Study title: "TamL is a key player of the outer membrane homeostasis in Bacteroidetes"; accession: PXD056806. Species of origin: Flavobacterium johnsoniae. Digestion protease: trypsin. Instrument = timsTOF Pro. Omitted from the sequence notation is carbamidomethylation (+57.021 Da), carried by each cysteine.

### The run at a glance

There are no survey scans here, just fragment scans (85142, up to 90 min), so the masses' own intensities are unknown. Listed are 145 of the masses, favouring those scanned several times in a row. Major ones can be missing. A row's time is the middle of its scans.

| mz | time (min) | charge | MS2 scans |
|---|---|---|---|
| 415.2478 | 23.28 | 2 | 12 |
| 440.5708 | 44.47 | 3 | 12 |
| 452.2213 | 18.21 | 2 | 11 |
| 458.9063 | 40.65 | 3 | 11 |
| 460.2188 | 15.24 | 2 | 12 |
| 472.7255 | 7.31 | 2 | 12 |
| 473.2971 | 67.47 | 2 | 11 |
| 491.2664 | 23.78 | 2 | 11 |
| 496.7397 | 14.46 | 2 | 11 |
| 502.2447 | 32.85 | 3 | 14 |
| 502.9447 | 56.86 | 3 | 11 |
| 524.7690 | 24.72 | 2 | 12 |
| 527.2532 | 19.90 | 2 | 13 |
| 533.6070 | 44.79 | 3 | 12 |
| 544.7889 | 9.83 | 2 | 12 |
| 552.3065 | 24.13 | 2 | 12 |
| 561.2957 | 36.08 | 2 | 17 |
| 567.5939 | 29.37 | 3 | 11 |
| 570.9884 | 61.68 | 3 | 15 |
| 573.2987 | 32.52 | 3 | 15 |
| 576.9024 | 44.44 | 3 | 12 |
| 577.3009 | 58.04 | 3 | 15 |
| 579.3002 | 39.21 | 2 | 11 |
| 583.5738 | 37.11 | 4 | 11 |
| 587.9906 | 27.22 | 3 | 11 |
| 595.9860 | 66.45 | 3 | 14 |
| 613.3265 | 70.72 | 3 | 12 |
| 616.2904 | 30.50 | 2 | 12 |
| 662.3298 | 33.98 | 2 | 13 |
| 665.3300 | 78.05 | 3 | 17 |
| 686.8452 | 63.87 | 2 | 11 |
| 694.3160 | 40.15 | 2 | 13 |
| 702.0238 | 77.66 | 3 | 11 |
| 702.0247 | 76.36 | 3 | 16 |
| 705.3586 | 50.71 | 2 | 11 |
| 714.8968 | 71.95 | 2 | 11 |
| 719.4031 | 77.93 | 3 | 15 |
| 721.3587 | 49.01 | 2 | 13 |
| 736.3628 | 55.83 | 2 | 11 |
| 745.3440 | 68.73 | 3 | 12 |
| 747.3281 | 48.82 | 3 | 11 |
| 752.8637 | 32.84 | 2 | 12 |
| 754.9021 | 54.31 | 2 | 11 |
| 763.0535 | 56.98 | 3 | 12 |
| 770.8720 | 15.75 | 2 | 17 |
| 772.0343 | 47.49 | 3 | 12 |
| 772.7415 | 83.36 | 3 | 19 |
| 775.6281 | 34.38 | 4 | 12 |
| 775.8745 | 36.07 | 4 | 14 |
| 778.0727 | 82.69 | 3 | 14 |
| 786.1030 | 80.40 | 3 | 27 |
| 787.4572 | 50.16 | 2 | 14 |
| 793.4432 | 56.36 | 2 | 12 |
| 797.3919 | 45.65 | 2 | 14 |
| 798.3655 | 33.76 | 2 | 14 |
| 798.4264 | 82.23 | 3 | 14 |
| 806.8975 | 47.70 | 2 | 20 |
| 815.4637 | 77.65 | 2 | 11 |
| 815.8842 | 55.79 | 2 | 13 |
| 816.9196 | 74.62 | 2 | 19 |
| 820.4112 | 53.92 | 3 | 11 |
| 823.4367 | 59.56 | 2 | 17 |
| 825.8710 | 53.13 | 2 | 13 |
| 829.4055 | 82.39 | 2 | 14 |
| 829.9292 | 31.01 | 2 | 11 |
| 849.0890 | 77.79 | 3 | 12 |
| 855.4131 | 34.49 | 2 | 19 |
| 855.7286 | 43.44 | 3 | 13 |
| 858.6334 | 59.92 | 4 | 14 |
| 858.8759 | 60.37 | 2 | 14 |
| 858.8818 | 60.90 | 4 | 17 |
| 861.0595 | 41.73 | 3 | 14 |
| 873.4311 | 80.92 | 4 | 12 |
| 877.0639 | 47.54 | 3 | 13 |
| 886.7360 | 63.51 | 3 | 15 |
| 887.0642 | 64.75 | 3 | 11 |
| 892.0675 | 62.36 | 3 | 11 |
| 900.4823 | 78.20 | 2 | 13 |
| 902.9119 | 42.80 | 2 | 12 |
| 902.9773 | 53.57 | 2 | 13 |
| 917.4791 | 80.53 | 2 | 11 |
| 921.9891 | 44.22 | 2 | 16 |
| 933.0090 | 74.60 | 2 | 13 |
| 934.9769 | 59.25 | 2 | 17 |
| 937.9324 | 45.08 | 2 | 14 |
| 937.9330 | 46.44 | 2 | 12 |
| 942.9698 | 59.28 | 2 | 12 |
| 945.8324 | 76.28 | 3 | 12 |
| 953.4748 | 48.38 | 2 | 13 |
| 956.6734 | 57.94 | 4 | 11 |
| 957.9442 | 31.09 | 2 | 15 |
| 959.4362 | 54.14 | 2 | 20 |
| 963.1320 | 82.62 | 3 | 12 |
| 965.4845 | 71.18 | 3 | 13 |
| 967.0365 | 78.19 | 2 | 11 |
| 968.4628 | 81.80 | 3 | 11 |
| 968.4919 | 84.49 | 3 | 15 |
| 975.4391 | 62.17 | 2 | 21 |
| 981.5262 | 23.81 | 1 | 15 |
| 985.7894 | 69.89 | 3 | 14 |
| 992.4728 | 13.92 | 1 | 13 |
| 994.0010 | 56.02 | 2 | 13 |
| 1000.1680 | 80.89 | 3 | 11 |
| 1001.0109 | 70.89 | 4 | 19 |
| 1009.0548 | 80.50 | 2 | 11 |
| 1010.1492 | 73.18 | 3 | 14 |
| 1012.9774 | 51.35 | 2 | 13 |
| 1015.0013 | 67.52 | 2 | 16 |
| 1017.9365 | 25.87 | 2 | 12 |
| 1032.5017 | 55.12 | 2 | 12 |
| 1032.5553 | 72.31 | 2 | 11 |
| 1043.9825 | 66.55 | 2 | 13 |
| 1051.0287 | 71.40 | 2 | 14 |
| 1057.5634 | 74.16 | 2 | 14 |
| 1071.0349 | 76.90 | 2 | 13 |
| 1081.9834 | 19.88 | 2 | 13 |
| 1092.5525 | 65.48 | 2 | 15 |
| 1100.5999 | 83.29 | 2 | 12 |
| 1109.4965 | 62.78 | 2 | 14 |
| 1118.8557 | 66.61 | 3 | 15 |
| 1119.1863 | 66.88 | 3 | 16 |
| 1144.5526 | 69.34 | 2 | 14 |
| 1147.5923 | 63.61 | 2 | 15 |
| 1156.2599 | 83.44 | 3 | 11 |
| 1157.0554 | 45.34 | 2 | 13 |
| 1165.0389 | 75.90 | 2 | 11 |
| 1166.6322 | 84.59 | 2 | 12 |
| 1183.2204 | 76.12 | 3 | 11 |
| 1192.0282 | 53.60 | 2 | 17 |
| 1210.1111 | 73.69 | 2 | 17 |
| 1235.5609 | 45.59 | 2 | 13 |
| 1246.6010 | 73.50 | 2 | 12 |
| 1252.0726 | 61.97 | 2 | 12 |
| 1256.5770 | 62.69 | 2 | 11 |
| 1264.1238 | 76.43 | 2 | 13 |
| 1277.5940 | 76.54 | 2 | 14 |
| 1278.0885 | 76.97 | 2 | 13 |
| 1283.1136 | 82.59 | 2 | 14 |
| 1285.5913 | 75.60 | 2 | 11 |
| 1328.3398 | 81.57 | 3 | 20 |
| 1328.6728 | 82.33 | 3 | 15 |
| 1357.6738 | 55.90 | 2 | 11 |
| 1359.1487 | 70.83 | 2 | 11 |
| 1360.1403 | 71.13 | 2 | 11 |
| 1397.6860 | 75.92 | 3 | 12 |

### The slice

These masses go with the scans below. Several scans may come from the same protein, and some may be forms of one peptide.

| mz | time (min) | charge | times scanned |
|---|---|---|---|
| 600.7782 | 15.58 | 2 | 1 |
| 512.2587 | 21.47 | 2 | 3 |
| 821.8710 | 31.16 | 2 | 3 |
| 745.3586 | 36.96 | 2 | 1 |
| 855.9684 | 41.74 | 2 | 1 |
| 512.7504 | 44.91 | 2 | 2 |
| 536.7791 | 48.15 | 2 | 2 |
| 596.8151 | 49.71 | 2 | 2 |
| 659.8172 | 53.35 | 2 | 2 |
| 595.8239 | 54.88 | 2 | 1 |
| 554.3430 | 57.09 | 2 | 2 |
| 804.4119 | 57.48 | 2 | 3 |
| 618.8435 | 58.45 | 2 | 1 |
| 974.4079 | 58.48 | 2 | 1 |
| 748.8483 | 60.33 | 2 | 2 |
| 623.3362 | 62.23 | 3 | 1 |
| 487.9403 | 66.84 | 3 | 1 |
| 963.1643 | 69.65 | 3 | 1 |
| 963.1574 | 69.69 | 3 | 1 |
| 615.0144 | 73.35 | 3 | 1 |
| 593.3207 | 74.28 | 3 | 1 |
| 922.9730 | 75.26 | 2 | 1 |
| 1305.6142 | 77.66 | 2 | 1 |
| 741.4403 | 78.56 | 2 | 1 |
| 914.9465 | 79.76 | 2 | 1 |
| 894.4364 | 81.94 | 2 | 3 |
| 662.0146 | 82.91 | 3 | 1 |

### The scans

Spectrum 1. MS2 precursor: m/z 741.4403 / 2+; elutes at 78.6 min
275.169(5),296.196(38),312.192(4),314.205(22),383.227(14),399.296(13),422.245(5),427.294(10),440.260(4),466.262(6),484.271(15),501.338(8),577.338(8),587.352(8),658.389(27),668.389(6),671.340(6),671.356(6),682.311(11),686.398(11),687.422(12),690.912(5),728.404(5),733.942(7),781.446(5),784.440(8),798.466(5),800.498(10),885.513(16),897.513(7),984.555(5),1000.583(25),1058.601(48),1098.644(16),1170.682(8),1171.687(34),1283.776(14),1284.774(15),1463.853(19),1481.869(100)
Top candidate: TPIATINLALDAIR
Confidence: 0.99
Not ruled out: n/a
Source protein: histidine kinase (Fjoh_3461, A5FE88)
Assignments: 587.352 [y5], 658.389 [y6 +A], 885.513 [y8 +NL], 1170.682 [y11 +ATI], 1283.776 [y12 +I], 690.912 [y13++ +P], 312.192 [b3 +TPI], 383.227 [b4 +A], 484.271 [b5 +T], 577.338 [y11-NH3++], 466.262 [b5-H2O], 1481.869 [prec], 1284.774 [y12 isotope]

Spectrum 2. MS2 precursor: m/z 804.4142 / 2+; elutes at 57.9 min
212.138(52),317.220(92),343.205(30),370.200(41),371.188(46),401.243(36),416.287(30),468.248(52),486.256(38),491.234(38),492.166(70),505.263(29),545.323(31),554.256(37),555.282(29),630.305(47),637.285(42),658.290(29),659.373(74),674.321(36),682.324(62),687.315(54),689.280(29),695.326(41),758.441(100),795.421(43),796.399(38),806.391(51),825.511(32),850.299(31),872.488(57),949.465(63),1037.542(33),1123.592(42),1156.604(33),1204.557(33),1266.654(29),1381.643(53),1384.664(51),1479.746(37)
Top candidate: LLDSGSYNVNEVGLK
Confidence: 0.99
Not ruled out: n/a
Source protein: Transcriptional regulator, AraC family (SAMN05444388_108118, A0A1M5REC4)
Assignments: 317.220 [y3 +GLK], 416.287 [y4 +V], 545.323 [y5 +E], 659.373 [y6 +N], 758.441 [y7 +V], 872.488 [y8 +N], 1266.654 [y12], 1381.643 [y13 +D], 486.256 [b5], 949.465 [b9], 682.324 [y13-H2O++], 468.248 [b5-H2O], 555.282 [b6-H2O], 795.421 [prec-H2O++]

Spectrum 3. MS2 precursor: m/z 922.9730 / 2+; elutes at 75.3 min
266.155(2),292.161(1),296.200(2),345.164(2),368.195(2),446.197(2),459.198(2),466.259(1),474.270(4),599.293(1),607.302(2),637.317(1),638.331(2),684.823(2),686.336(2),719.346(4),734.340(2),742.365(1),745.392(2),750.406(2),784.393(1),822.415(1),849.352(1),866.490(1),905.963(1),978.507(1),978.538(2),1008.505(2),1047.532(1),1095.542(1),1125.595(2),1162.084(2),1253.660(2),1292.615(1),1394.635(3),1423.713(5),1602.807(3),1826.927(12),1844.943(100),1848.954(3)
Top candidate: ELDFSKFDLIYAGAQK
Confidence: 0.90
Not ruled out: n/a
Source protein: Phosphoserine aminotransferase (serC, A5FH28)
Assignments: 474.270 [y5], 750.406 [y7 +IY], 978.538 [y9 +DL], 1125.595 [y10 +F], 1602.807 [y14], 1095.542 [b9], 686.336 [b11++ +IY], 1844.943 [prec]

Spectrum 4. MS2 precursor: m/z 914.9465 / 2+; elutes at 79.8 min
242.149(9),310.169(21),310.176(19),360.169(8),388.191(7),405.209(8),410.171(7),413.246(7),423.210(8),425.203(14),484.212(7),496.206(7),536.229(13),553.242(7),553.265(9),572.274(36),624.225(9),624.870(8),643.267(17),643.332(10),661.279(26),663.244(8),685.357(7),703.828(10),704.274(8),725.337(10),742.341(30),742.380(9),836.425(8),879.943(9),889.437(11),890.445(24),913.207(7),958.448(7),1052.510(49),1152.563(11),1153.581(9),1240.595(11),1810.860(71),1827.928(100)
Top candidate: QIYGDTVYGFLFDYK
Confidence: 0.99
Not ruled out: n/a
Source protein: Transcriptional regulator, AraC family (SAMN05444388_108118, A0A1M5REC4)
Assignments: 310.176 [y2 +YK], 425.203 [y3 +D], 572.274 [y4 +F], 685.357 [y5 +L], 889.437 [y7 +GF], 1052.510 [y8 +Y], 242.149 [b2 +QI], 405.209 [b3 +Y], 703.828 [y12-H2O++], 388.191 [b3-NH3], 661.279 [b6-NH3], 1240.595 [b11-NH3]

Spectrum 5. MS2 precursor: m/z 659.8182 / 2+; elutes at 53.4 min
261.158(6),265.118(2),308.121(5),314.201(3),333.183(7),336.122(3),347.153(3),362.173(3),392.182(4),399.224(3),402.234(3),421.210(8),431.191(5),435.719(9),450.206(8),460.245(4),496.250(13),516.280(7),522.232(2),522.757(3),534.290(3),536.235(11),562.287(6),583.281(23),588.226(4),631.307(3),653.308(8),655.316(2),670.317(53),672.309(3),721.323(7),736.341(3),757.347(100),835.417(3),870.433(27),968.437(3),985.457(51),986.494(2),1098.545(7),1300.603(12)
Top candidate: GYLDLSSSYTGR
Confidence: 0.99
Not ruled out: n/a
Source protein: SusC-like TonB-dependent receptor (Fjoh_2894, A5FFV0)
Assignments: 333.183 [y3 +TGR], 496.250 [y4 +Y], 583.281 [y5 +S], 670.317 [y6 +S], 757.347 [y7 +S], 870.433 [y8 +L], 435.719 [y8++], 985.457 [y9 +D], 1098.545 [y10 +L], 631.307 [y11++ +Y], 562.287 [b5], 431.191 [b4-H2O], 968.437 [b9-H2O], 534.290 [a5], 265.118 [internal-YT], 392.182 [internal-YLD]

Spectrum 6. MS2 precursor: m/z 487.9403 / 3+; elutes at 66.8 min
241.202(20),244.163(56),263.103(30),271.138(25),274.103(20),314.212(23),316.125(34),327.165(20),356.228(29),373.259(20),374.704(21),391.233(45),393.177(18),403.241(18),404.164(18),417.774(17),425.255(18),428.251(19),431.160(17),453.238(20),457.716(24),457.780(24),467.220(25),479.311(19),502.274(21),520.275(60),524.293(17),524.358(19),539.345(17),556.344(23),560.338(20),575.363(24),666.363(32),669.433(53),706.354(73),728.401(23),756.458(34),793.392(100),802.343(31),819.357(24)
Top candidate: LKNVTLSWEFPK
Confidence: 0.99
Not ruled out: n/a
Source protein: SusC-like TonB-dependent receptor (Fjoh_2894, A5FFV0)
Assignments: 244.163 [y2 +PK], 391.233 [y3 +F], 520.275 [y4 +E], 706.354 [y5 +W], 793.392 [y6 +S], 356.228 [b3 +LKN], 556.344 [b5 +VT], 669.433 [b6 +L], 756.458 [b7 +S], 428.251 [internal-NVTL]

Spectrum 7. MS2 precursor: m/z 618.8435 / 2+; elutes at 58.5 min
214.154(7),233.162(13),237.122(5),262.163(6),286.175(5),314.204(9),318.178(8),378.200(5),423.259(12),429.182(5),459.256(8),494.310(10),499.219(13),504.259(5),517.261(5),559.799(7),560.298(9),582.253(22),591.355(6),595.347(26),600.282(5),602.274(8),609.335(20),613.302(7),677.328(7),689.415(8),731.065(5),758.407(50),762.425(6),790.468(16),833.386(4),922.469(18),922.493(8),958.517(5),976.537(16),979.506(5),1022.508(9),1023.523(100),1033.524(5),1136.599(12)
Top candidate: LFGETVIVGSSK
Confidence: 0.90
Not ruled out: n/a
Source protein: Phosphoserine aminotransferase (serC, A5FH28)
Assignments: 378.200 [y4], 689.415 [y7 +VIV], 790.468 [y8 +T], 976.537 [y10 +GE], 318.178 [b3 +LFG], 459.256 [y5-H2O], 958.517 [y10-H2O], 233.162 [a2]

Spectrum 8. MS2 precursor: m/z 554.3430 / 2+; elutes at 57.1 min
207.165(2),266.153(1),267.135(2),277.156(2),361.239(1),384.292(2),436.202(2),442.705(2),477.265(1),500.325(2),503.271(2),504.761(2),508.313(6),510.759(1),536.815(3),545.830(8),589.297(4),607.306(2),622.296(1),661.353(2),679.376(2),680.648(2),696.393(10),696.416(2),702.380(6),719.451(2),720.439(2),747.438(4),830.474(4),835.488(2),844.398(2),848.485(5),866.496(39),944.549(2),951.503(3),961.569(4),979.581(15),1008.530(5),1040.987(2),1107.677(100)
Top candidate: KLGLSTFTLK
Confidence: 0.99
Not ruled out: n/a
Source protein: SusC-like TonB-dependent receptor (Fjoh_2894, A5FFV0)
Assignments: 361.239 [y3 +TLK], 508.313 [y4 +F], 696.393 [y6 +ST], 866.496 [y8 +GL], 979.581 [y9 +L], 747.438 [b7], 848.485 [b8 +T], 961.569 [b9 +L], 830.474 [b8-H2O], 944.549 [b9-NH3], 545.830 [prec-NH3++], 1107.677 [prec]

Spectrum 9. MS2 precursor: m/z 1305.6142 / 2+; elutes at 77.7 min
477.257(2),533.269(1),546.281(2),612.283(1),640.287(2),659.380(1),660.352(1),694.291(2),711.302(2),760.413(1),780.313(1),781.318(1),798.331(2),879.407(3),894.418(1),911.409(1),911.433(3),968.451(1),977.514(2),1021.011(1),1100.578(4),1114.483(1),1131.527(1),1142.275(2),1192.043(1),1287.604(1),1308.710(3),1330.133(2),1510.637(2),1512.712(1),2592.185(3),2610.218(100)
Top candidate: NNTFYASLGYYTDPGWTLADNVK
Confidence: 0.45
Not ruled out: NNTFYASLGYYTDPGWTIADNVK (confidence 0.45)
I/L variants: identical fragment masses.
Source protein: SusC-like TonB-dependent receptor (Fjoh_2894, A5FFV0)
Assignments (first sequence): 546.281 [y5], 659.380 [y6 +L], 760.413 [y7 +T], 1100.578 [y10 +PGW], 711.302 [b6], 798.331 [b7 +S], 911.433 [b8 +L], 968.451 [b9 +G], 1131.527 [b10 +Y], 1510.637 [b13 +YTD], 694.291 [b6-NH3], 781.318 [b7-NH3], 1114.483 [b10-NH3], 2610.218 [prec]

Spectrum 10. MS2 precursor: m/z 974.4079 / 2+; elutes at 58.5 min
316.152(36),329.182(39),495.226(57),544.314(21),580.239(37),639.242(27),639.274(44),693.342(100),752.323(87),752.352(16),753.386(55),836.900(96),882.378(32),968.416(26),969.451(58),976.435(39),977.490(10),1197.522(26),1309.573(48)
Top candidate: ISDCYIESGDDCICLK
Confidence: 0.90
Not ruled out: n/a
Source protein: Polygalacturonase-like protein Glycoside hydrolase family 28 (Fjoh_3114, A5FF89)
Assignments: 693.342 [y5], 1309.573 [y11], 316.152 [b3 +ISD], 639.242 [b5 +CY], 752.323 [b6 +I], 968.416 [b8 +ES]

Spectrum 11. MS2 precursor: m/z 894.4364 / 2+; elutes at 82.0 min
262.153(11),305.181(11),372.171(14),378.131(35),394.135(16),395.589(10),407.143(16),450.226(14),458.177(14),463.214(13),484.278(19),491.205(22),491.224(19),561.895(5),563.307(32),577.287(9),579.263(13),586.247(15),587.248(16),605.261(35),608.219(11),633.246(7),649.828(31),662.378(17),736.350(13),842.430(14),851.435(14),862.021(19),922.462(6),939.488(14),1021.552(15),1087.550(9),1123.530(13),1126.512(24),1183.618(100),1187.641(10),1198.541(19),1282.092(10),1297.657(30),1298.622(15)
Top candidate: DFDINPFNYVLSTSR
Confidence: 0.99
Not ruled out: n/a
Source protein: SusC-like TonB-dependent receptor (Fjoh_2894, A5FFV0)
Assignments: 262.153 [y2 +SR], 450.226 [y4 +ST], 563.307 [y5 +L], 662.378 [y6 +V], 939.488 [y8 +NY], 1183.618 [y10 +PF], 1297.657 [y11 +N], 378.131 [b3 +DFD], 491.205 [b4 +I], 605.261 [b5 +N], 922.462 [y8-NH3], 587.248 [b5-H2O]

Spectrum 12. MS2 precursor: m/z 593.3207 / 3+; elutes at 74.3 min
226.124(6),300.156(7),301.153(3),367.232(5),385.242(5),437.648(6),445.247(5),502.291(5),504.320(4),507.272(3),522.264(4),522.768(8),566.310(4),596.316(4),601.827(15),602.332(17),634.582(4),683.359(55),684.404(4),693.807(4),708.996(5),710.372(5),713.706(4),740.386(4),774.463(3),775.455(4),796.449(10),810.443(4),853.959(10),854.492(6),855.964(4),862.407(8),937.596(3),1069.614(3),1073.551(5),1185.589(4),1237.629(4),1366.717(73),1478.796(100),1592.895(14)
Top candidate: ADLLYAEIDRNPLFK
Confidence: 0.99
Not ruled out: n/a
Source protein: Phosphoserine aminotransferase (serC, A5FH28)
Assignments: 504.320 [y4], 774.463 [y6 +RN], 445.247 [y7++ +D], 566.310 [y9++ +EI], 601.827 [y10++ +A], 683.359 [y11++ +Y], 1478.796 [y12 +L], 796.449 [y13++ +L], 853.959 [y14++ +D], 300.156 [b3 +ADL], 602.332 [y10++ isotope]

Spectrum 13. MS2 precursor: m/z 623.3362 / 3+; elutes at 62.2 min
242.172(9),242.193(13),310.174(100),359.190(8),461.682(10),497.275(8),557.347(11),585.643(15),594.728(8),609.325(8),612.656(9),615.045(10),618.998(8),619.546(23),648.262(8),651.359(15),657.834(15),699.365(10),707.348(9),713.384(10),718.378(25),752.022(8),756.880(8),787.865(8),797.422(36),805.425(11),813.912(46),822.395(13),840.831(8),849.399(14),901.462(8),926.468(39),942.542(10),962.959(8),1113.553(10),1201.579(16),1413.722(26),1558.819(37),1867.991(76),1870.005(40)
Top candidate: LKNVTLSWEFPKDYK
Confidence: 0.90
Not ruled out: n/a
Source protein: SusC-like TonB-dependent receptor (Fjoh_2894, A5FFV0)
Assignments: 310.174 [y2 +YK], 797.422 [y6], 926.468 [y7 +E], 1413.722 [y11], 707.348 [y11++], 756.880 [y12++ +V], 813.912 [y13++ +N], 585.643 [y14+++ +K], 942.542 [b8], 1558.819 [b13], 713.384 [b12-H2O++], 1867.991 [prec]

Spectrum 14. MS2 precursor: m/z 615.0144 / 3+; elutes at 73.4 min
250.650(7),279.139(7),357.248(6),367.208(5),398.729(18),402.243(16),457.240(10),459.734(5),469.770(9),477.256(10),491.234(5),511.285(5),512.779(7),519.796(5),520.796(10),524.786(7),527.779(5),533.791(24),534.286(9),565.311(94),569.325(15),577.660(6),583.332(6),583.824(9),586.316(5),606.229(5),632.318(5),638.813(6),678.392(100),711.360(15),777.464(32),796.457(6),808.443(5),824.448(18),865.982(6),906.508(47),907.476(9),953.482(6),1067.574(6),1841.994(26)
Top candidate: IPQKEDLLEVLYVQR
Confidence: 0.99
Not ruled out: n/a
Source protein: histidine kinase (Fjoh_3461, A5FE88)
Assignments: 402.243 [y3 +VQR], 565.311 [y4 +Y], 678.392 [y5 +L], 777.464 [y6 +V], 906.508 [y7 +E], 711.360 [b6], 824.448 [b7 +L], 533.791 [b9++ +LE], 583.332 [b10++ +V], 808.443 [y13-NH3++], 524.786 [b9-H2O++], 796.457 [a7]

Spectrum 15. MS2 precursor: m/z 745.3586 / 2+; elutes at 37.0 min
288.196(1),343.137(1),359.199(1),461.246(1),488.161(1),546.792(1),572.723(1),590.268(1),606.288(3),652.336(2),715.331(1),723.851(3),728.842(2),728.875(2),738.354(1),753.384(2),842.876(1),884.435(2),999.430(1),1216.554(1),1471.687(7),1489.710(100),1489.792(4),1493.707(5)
Top candidate: KFTNDMTSYNIR
Confidence: 0.90
Not ruled out: n/a
Source protein: SusC-like TonB-dependent receptor (Fjoh_2894, A5FFV0)
Assignments: 652.336 [y5], 753.384 [y6 +T], 884.435 [y7 +M], 606.288 [b5], 1489.710 [prec]

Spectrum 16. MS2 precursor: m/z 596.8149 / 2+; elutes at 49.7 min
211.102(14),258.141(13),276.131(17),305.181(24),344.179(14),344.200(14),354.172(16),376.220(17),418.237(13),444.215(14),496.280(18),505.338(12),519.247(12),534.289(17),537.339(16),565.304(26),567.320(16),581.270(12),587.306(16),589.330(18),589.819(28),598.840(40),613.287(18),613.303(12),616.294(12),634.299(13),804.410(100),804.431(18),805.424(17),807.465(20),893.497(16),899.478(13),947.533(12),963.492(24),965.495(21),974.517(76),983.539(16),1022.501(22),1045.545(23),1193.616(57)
Top candidate: FAGIGIEEASAK
Confidence: 0.99
Not ruled out: n/a
Source protein: Peptidase S45, penicillin amidase (Fjoh_0502, A5FMN7)
Assignments: 305.181 [y3 +SAK], 376.220 [y4 +A], 634.299 [y6 +EE], 804.410 [y8 +GI], 974.517 [y10 +GI], 1045.545 [y11 +A], 276.131 [b3 +FAG], 616.294 [y6-H2O], 899.478 [y9-H2O]

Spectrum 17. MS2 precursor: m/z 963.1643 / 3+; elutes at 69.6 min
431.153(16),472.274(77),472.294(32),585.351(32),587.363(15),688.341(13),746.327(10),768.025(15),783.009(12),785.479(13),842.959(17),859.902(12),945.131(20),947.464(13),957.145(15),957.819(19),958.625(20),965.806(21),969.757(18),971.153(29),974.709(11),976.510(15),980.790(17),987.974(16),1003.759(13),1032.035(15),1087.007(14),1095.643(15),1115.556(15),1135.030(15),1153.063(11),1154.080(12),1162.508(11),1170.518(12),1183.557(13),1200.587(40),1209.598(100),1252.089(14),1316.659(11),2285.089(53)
Top candidate: RVTEVYNNNNGIDNNSLGQSIIPDLK
Confidence: 0.60
Not ruled out: n/a
Source protein: histidine kinase (Fjoh_3461, A5FE88), if the peptide is right
Assignments: 472.274 [y4], 585.351 [y5 +I], 785.479 [y7 +SI], 1316.659 [y24++], 987.974 [b18++], 1087.007 [b20-NH3++], 2285.089 [b21-H2O], 957.145 [prec-H2O+++], 431.153 [internal-DNNS]

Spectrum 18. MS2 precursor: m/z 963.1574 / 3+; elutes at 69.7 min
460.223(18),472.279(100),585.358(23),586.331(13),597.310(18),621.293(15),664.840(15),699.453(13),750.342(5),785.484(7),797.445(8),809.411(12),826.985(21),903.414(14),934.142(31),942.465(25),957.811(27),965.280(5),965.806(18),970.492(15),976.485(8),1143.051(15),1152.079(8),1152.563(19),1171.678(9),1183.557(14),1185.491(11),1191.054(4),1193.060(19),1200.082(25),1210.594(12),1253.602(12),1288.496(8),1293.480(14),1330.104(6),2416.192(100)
Top candidate: RVTEVYNNNNGIDNNSLGQSIIPDLK
Confidence: 0.60
Not ruled out: n/a
Source protein: histidine kinase (Fjoh_3461, A5FE88), if the peptide is right
Assignments: 472.279 [y4], 585.358 [y5 +I], 785.484 [y7 +SI], 1152.079 [y21++], 976.485 [b8], 2416.192 [b22], 1143.051 [b21-H2O++], 1200.082 [b22-NH3++]

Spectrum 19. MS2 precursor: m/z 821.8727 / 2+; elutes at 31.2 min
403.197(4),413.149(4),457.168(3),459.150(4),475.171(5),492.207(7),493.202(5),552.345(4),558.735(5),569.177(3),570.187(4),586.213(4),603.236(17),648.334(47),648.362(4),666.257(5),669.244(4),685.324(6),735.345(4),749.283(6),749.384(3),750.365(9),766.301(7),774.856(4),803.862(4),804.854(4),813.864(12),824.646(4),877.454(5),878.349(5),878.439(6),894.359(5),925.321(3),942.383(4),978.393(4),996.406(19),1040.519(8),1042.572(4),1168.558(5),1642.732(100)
Top candidate: TGDSNQYQTPEGFAK
Confidence: 0.90
Not ruled out: n/a
Source protein: Peptidase S45, penicillin amidase (Fjoh_0502, A5FMN7)
Assignments: 648.334 [y6], 749.384 [y7 +T], 877.454 [y8 +Q], 1040.519 [y9 +Y], 1168.558 [y10 +Q], 685.324 [y12++ +SN], 603.236 [b6], 766.301 [b7 +Y], 894.359 [b8 +Q], 457.168 [b5-H2O], 586.213 [b6-NH3], 749.283 [b7-NH3], 978.393 [b9-NH3], 1642.732 [prec], 493.202 [internal-SNQY]

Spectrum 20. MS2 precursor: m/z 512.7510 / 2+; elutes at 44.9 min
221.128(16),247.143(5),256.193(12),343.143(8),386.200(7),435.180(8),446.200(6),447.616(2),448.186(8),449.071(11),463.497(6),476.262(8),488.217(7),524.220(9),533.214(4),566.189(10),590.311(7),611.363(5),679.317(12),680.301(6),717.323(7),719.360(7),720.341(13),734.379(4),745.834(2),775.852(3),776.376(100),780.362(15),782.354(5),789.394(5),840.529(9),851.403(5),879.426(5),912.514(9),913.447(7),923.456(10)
Top candidate: TFGENLMGR
Confidence: 0.99
Not ruled out: n/a
Source protein: Polyprenyl synthetase (Fjoh_1263, A5FKH2)
Assignments: 476.262 [y4], 590.311 [y5 +N], 719.360 [y6 +E], 776.376 [y7 +G], 923.456 [y8 +F], 435.180 [b4], 221.128 [a2], 448.186 [internal-FGEN], 488.217 [internal-ENLM]

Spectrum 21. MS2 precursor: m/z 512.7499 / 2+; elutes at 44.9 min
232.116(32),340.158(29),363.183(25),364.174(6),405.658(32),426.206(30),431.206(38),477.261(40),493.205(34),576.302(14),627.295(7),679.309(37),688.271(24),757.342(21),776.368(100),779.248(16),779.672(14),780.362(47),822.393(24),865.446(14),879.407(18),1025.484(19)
Top candidate: TFGENLMGR
Confidence: 0.90
Not ruled out: n/a
Source protein: Polyprenyl synthetase (Fjoh_1263, A5FKH2)
Assignments: 363.183 [y3 +MGR], 776.368 [y7]

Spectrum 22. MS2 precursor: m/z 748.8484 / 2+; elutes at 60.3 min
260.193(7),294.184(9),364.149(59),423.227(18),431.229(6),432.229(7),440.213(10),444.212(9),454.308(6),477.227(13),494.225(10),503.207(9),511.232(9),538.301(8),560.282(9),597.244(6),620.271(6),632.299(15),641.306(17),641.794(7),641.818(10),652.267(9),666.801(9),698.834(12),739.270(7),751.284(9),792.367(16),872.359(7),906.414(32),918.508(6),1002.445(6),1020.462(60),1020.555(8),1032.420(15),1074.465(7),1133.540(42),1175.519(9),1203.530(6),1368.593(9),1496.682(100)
Top candidate: TDFINNMTHEFK
Confidence: 0.99
Not ruled out: n/a
Source protein: histidine kinase (Fjoh_3461, A5FE88)
Assignments: 294.184 [y2 +FK], 423.227 [y3 +E], 560.282 [y4 +H], 792.367 [y6 +MT], 906.414 [y7 +N], 1020.462 [y8 +N], 1133.540 [y9 +I], 364.149 [b3 +TDF], 477.227 [b4 +I], 1074.465 [b9], 1203.530 [b10 +E], 1002.445 [y8-H2O], 632.299 [y10-NH3++], 1175.519 [a10], 1496.682 [prec]

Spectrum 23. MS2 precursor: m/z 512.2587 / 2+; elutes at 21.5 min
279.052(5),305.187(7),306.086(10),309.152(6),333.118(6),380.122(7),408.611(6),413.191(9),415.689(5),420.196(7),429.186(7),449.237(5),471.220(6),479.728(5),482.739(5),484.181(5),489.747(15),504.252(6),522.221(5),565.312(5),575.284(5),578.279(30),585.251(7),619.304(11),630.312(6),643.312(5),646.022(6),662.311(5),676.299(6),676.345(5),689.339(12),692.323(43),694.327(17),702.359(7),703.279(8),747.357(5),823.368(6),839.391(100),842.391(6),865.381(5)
Top candidate: AIFNESGASK
Confidence: 0.99
Not ruled out: n/a
Source protein: Polyprenyl synthetase (Fjoh_1263, A5FKH2)
Assignments: 449.237 [y5], 578.279 [y6 +E], 692.323 [y7 +N], 839.391 [y8 +F], 420.196 [y8++], 575.284 [b5], 662.311 [b6 +S]

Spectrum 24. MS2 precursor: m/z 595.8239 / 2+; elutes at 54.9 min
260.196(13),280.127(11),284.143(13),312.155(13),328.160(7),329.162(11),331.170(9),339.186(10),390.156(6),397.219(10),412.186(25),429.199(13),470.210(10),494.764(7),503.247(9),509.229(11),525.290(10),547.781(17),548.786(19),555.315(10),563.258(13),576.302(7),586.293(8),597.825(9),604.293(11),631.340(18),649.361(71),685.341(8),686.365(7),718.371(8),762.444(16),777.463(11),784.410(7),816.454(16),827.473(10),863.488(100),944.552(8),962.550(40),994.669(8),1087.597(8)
Top candidate: NNVTIPEYLK
Confidence: 0.99
Not ruled out: n/a
Source protein: Polyprenyl synthetase (Fjoh_1263, A5FKH2)
Assignments: 260.196 [y2 +LK], 649.361 [y5 +PEY], 762.444 [y6 +I], 863.488 [y7 +T], 962.550 [y8 +V], 328.160 [b3 +NNV], 631.340 [y5-H2O], 944.552 [y8-H2O], 412.186 [b4-NH3], 503.247 [internal-IPEY]

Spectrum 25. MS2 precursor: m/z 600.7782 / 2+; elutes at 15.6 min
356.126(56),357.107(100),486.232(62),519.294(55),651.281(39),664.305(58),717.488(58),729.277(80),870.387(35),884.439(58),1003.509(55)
Top candidate: NSDGIDLDHSK
Confidence: 0.60
Not ruled out: n/a
Source protein: Polygalacturonase-like protein Glycoside hydrolase family 28 (Fjoh_3114, A5FF89), if the peptide is right
Assignments: 486.232 [y4], 884.439 [y8], 356.126 [b4-H2O], 357.107 [b4-NH3]

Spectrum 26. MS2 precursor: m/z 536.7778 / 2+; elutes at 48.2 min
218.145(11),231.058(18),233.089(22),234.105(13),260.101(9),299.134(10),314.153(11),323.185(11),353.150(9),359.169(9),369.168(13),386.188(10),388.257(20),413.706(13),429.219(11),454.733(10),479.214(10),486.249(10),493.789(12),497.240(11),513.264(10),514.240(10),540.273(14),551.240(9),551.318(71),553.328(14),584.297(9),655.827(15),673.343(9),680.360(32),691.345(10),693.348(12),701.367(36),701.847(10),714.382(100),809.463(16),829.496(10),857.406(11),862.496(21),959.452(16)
Top candidate: MNIYYVAAK
Confidence: 0.90
Not ruled out: n/a
Source protein: Phospholipid/glycerol acyltransferase domain-containing protein (SAMN05444388_105142, A0A1M5NVM8)
Assignments: 388.257 [y4], 551.318 [y5 +Y], 714.382 [y6 +Y], 359.169 [b3 +MNI], 497.240 [internal-YYVA]

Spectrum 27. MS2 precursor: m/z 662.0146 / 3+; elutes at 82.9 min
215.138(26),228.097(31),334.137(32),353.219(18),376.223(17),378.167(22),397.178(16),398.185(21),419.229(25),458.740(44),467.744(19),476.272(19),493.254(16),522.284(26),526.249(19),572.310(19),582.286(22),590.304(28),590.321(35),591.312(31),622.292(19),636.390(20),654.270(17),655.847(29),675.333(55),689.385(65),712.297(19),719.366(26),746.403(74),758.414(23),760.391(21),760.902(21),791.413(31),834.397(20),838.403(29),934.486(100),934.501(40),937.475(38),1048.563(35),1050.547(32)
Top candidate: AFDLIDYVITSGVGGESIK
Confidence: 0.99
Not ruled out: n/a
Source protein: SusC-like TonB-dependent receptor (Fjoh_2894, A5FFV0)
Assignments: 476.272 [y4], 590.321 [y6 +GG], 689.385 [y7 +V], 746.403 [y8 +G], 934.486 [y10 +TS], 467.744 [y10++], 334.137 [b3 +AFD], 675.333 [b6 +LID], 838.403 [b7 +Y], 937.475 [b8 +V], 1050.547 [b9 +I], 572.310 [y6-H2O], 458.740 [y10-H2O++], 760.391 [y15-H2O++], 760.902 [y15-NH3++], 215.138 [internal-IT], 376.223 [internal-YVI], 378.167 [internal-DYV]

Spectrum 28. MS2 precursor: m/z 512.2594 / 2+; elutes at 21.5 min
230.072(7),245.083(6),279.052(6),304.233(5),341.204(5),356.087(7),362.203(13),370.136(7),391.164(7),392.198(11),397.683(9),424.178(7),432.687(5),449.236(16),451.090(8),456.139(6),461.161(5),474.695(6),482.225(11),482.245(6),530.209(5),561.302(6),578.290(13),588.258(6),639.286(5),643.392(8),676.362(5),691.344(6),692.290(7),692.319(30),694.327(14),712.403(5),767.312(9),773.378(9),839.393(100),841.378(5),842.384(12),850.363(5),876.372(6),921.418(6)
The same precursor as scan 23 and at about the same time. The peaks in common include that scan's y5, y7 and y8.
Top candidate: AIFNESGASK
Confidence: 0.90
Not ruled out: n/a
Source protein: Polyprenyl synthetase (Fjoh_1263, A5FKH2)
Assignments: 362.203 [y4], 449.236 [y5 +S], 692.319 [y7 +NE], 839.393 [y8 +F], 391.164 [internal-FNE]

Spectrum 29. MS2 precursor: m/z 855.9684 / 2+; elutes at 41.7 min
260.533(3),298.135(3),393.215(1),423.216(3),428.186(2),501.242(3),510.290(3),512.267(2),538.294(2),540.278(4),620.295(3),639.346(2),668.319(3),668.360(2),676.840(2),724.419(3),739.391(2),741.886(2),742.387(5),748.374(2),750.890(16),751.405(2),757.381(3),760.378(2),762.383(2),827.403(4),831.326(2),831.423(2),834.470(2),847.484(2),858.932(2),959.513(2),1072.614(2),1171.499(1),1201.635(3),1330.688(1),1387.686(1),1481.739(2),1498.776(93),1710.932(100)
Top candidate: VIPAEEIKAQEELNK
Confidence: 0.99
Not ruled out: n/a
Source protein: Phospholipid/glycerol acyltransferase domain-containing protein (SAMN05444388_105142, A0A1M5NVM8)
Assignments: 760.378 [y6], 831.423 [y7 +A], 959.513 [y8 +K], 1072.614 [y9 +I], 1201.635 [y10 +E], 1330.688 [y11 +E], 1498.776 [y13 +PA], 510.290 [b5], 639.346 [b6 +E], 742.387 [y6-H2O], 1481.739 [y13-NH3], 1710.932 [prec], 668.360 [internal-PAEEIK]

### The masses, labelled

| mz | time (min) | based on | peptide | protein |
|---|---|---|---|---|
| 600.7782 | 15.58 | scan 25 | NSDGIDLDHSK (uncertain) | Polygalacturonase-like protein Glycoside hydrolase family 28 (A5FF89), if the peptide is right |
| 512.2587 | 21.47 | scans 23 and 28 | AIFNESGASK | Polyprenyl synthetase (A5FKH2) |
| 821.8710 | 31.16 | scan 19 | TGDSNQYQTPEGFAK | Peptidase S45, penicillin amidase (A5FMN7) |
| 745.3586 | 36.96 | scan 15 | KFTNDMTSYNIR | SusC-like TonB-dependent receptor (A5FFV0) |
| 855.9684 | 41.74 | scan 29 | VIPAEEIKAQEELNK | Phospholipid/glycerol acyltransferase domain-containing protein (A0A1M5NVM8) |
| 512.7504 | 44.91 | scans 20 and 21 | TFGENLMGR | Polyprenyl synthetase (A5FKH2) |
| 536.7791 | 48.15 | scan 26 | MNIYYVAAK | Phospholipid/glycerol acyltransferase domain-containing protein (A0A1M5NVM8) |
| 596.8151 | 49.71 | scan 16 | FAGIGIEEASAK | Peptidase S45, penicillin amidase (A5FMN7) |
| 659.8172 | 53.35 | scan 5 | GYLDLSSSYTGR | SusC-like TonB-dependent receptor (A5FFV0) |
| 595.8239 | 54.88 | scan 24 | NNVTIPEYLK | Polyprenyl synthetase (A5FKH2) |
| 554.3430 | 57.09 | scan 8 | KLGLSTFTLK | SusC-like TonB-dependent receptor (A5FFV0) |
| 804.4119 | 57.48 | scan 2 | LLDSGSYNVNEVGLK | Transcriptional regulator, AraC family (A0A1M5REC4) |
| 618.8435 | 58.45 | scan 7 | LFGETVIVGSSK | serC |
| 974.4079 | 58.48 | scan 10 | ISDCYIESGDDCICLK | Polygalacturonase-like protein Glycoside hydrolase family 28 (A5FF89) |
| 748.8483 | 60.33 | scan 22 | TDFINNMTHEFK | histidine kinase (A5FE88) |
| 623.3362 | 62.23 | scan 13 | LKNVTLSWEFPKDYK | SusC-like TonB-dependent receptor (A5FFV0) |
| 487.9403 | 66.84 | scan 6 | LKNVTLSWEFPK | SusC-like TonB-dependent receptor (A5FFV0) |
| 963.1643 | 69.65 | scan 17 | RVTEVYNNNNGIDNNSLGQSIIPDLK (uncertain) | histidine kinase (A5FE88), if the peptide is right |
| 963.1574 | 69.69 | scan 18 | RVTEVYNNNNGIDNNSLGQSIIPDLK (uncertain) | histidine kinase (A5FE88), if the peptide is right |
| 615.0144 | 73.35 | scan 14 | IPQKEDLLEVLYVQR | histidine kinase (A5FE88) |
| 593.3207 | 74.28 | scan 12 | ADLLYAEIDRNPLFK | serC |
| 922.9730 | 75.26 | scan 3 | ELDFSKFDLIYAGAQK | serC |
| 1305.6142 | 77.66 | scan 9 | NNTFYASLGYYTDPGWTLADNVK (I or L uncertain) | SusC-like TonB-dependent receptor (A5FFV0) |
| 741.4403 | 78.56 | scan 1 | TPIATINLALDAIR | histidine kinase (A5FE88) |
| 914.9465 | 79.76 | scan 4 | QIYGDTVYGFLFDYK | Transcriptional regulator, AraC family (A0A1M5REC4) |
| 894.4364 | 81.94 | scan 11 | DFDINPFNYVLSTSR | SusC-like TonB-dependent receptor (A5FFV0) |
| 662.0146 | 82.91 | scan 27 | AFDLIDYVITSGVGGESIK | SusC-like TonB-dependent receptor (A5FFV0) |

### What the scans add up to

- Scans 1, 14 and 22: 3 peptides of histidine kinase (Fjoh_3461, A5FE88). These scans cover residues 76-90 and 304-329 of its 528 residues. Scans 17 and 18 may belong here too.
- Scans 2 and 4: 2 peptides of Transcriptional regulator, AraC family (SAMN05444388_108118, A0A1M5REC4). These scans cover residues 224-238 and 245-259 of its 291 residues.
- Scans 3, 7 and 12: 3 peptides of Phosphoserine aminotransferase (serC, A5FH28). These scans cover residues 112-123, 178-193 and 268-282 of its 356 residues.
- Scans 5, 6, 8, 9, 11, 13, 15 and 27: 8 peptides of SusC-like TonB-dependent receptor (Fjoh_2894, A5FFV0). These scans cover residues 412-423, 491-513, 562-576, 700-711, 929-947, 1168-1182 and 1184-1193 of its 1237 residues.
- Scans 16 and 19: 2 peptides of Peptidase S45, penicillin amidase (Fjoh_0502, A5FMN7). These scans cover residues 108-119 and 331-345 of its 795 residues.
- Scans 20, 21, 23, 24 and 28: 3 peptides of Polyprenyl synthetase (Fjoh_1263, A5FKH2). These scans cover residues 154-163, 273-282 and 314-322 of its 324 residues.
- Scans 26 and 29: 2 peptides of Phospholipid/glycerol acyltransferase domain-containing protein (SAMN05444388_105142, A0A1M5NVM8). These scans cover residues 95-103 and 249-263 of its 269 residues.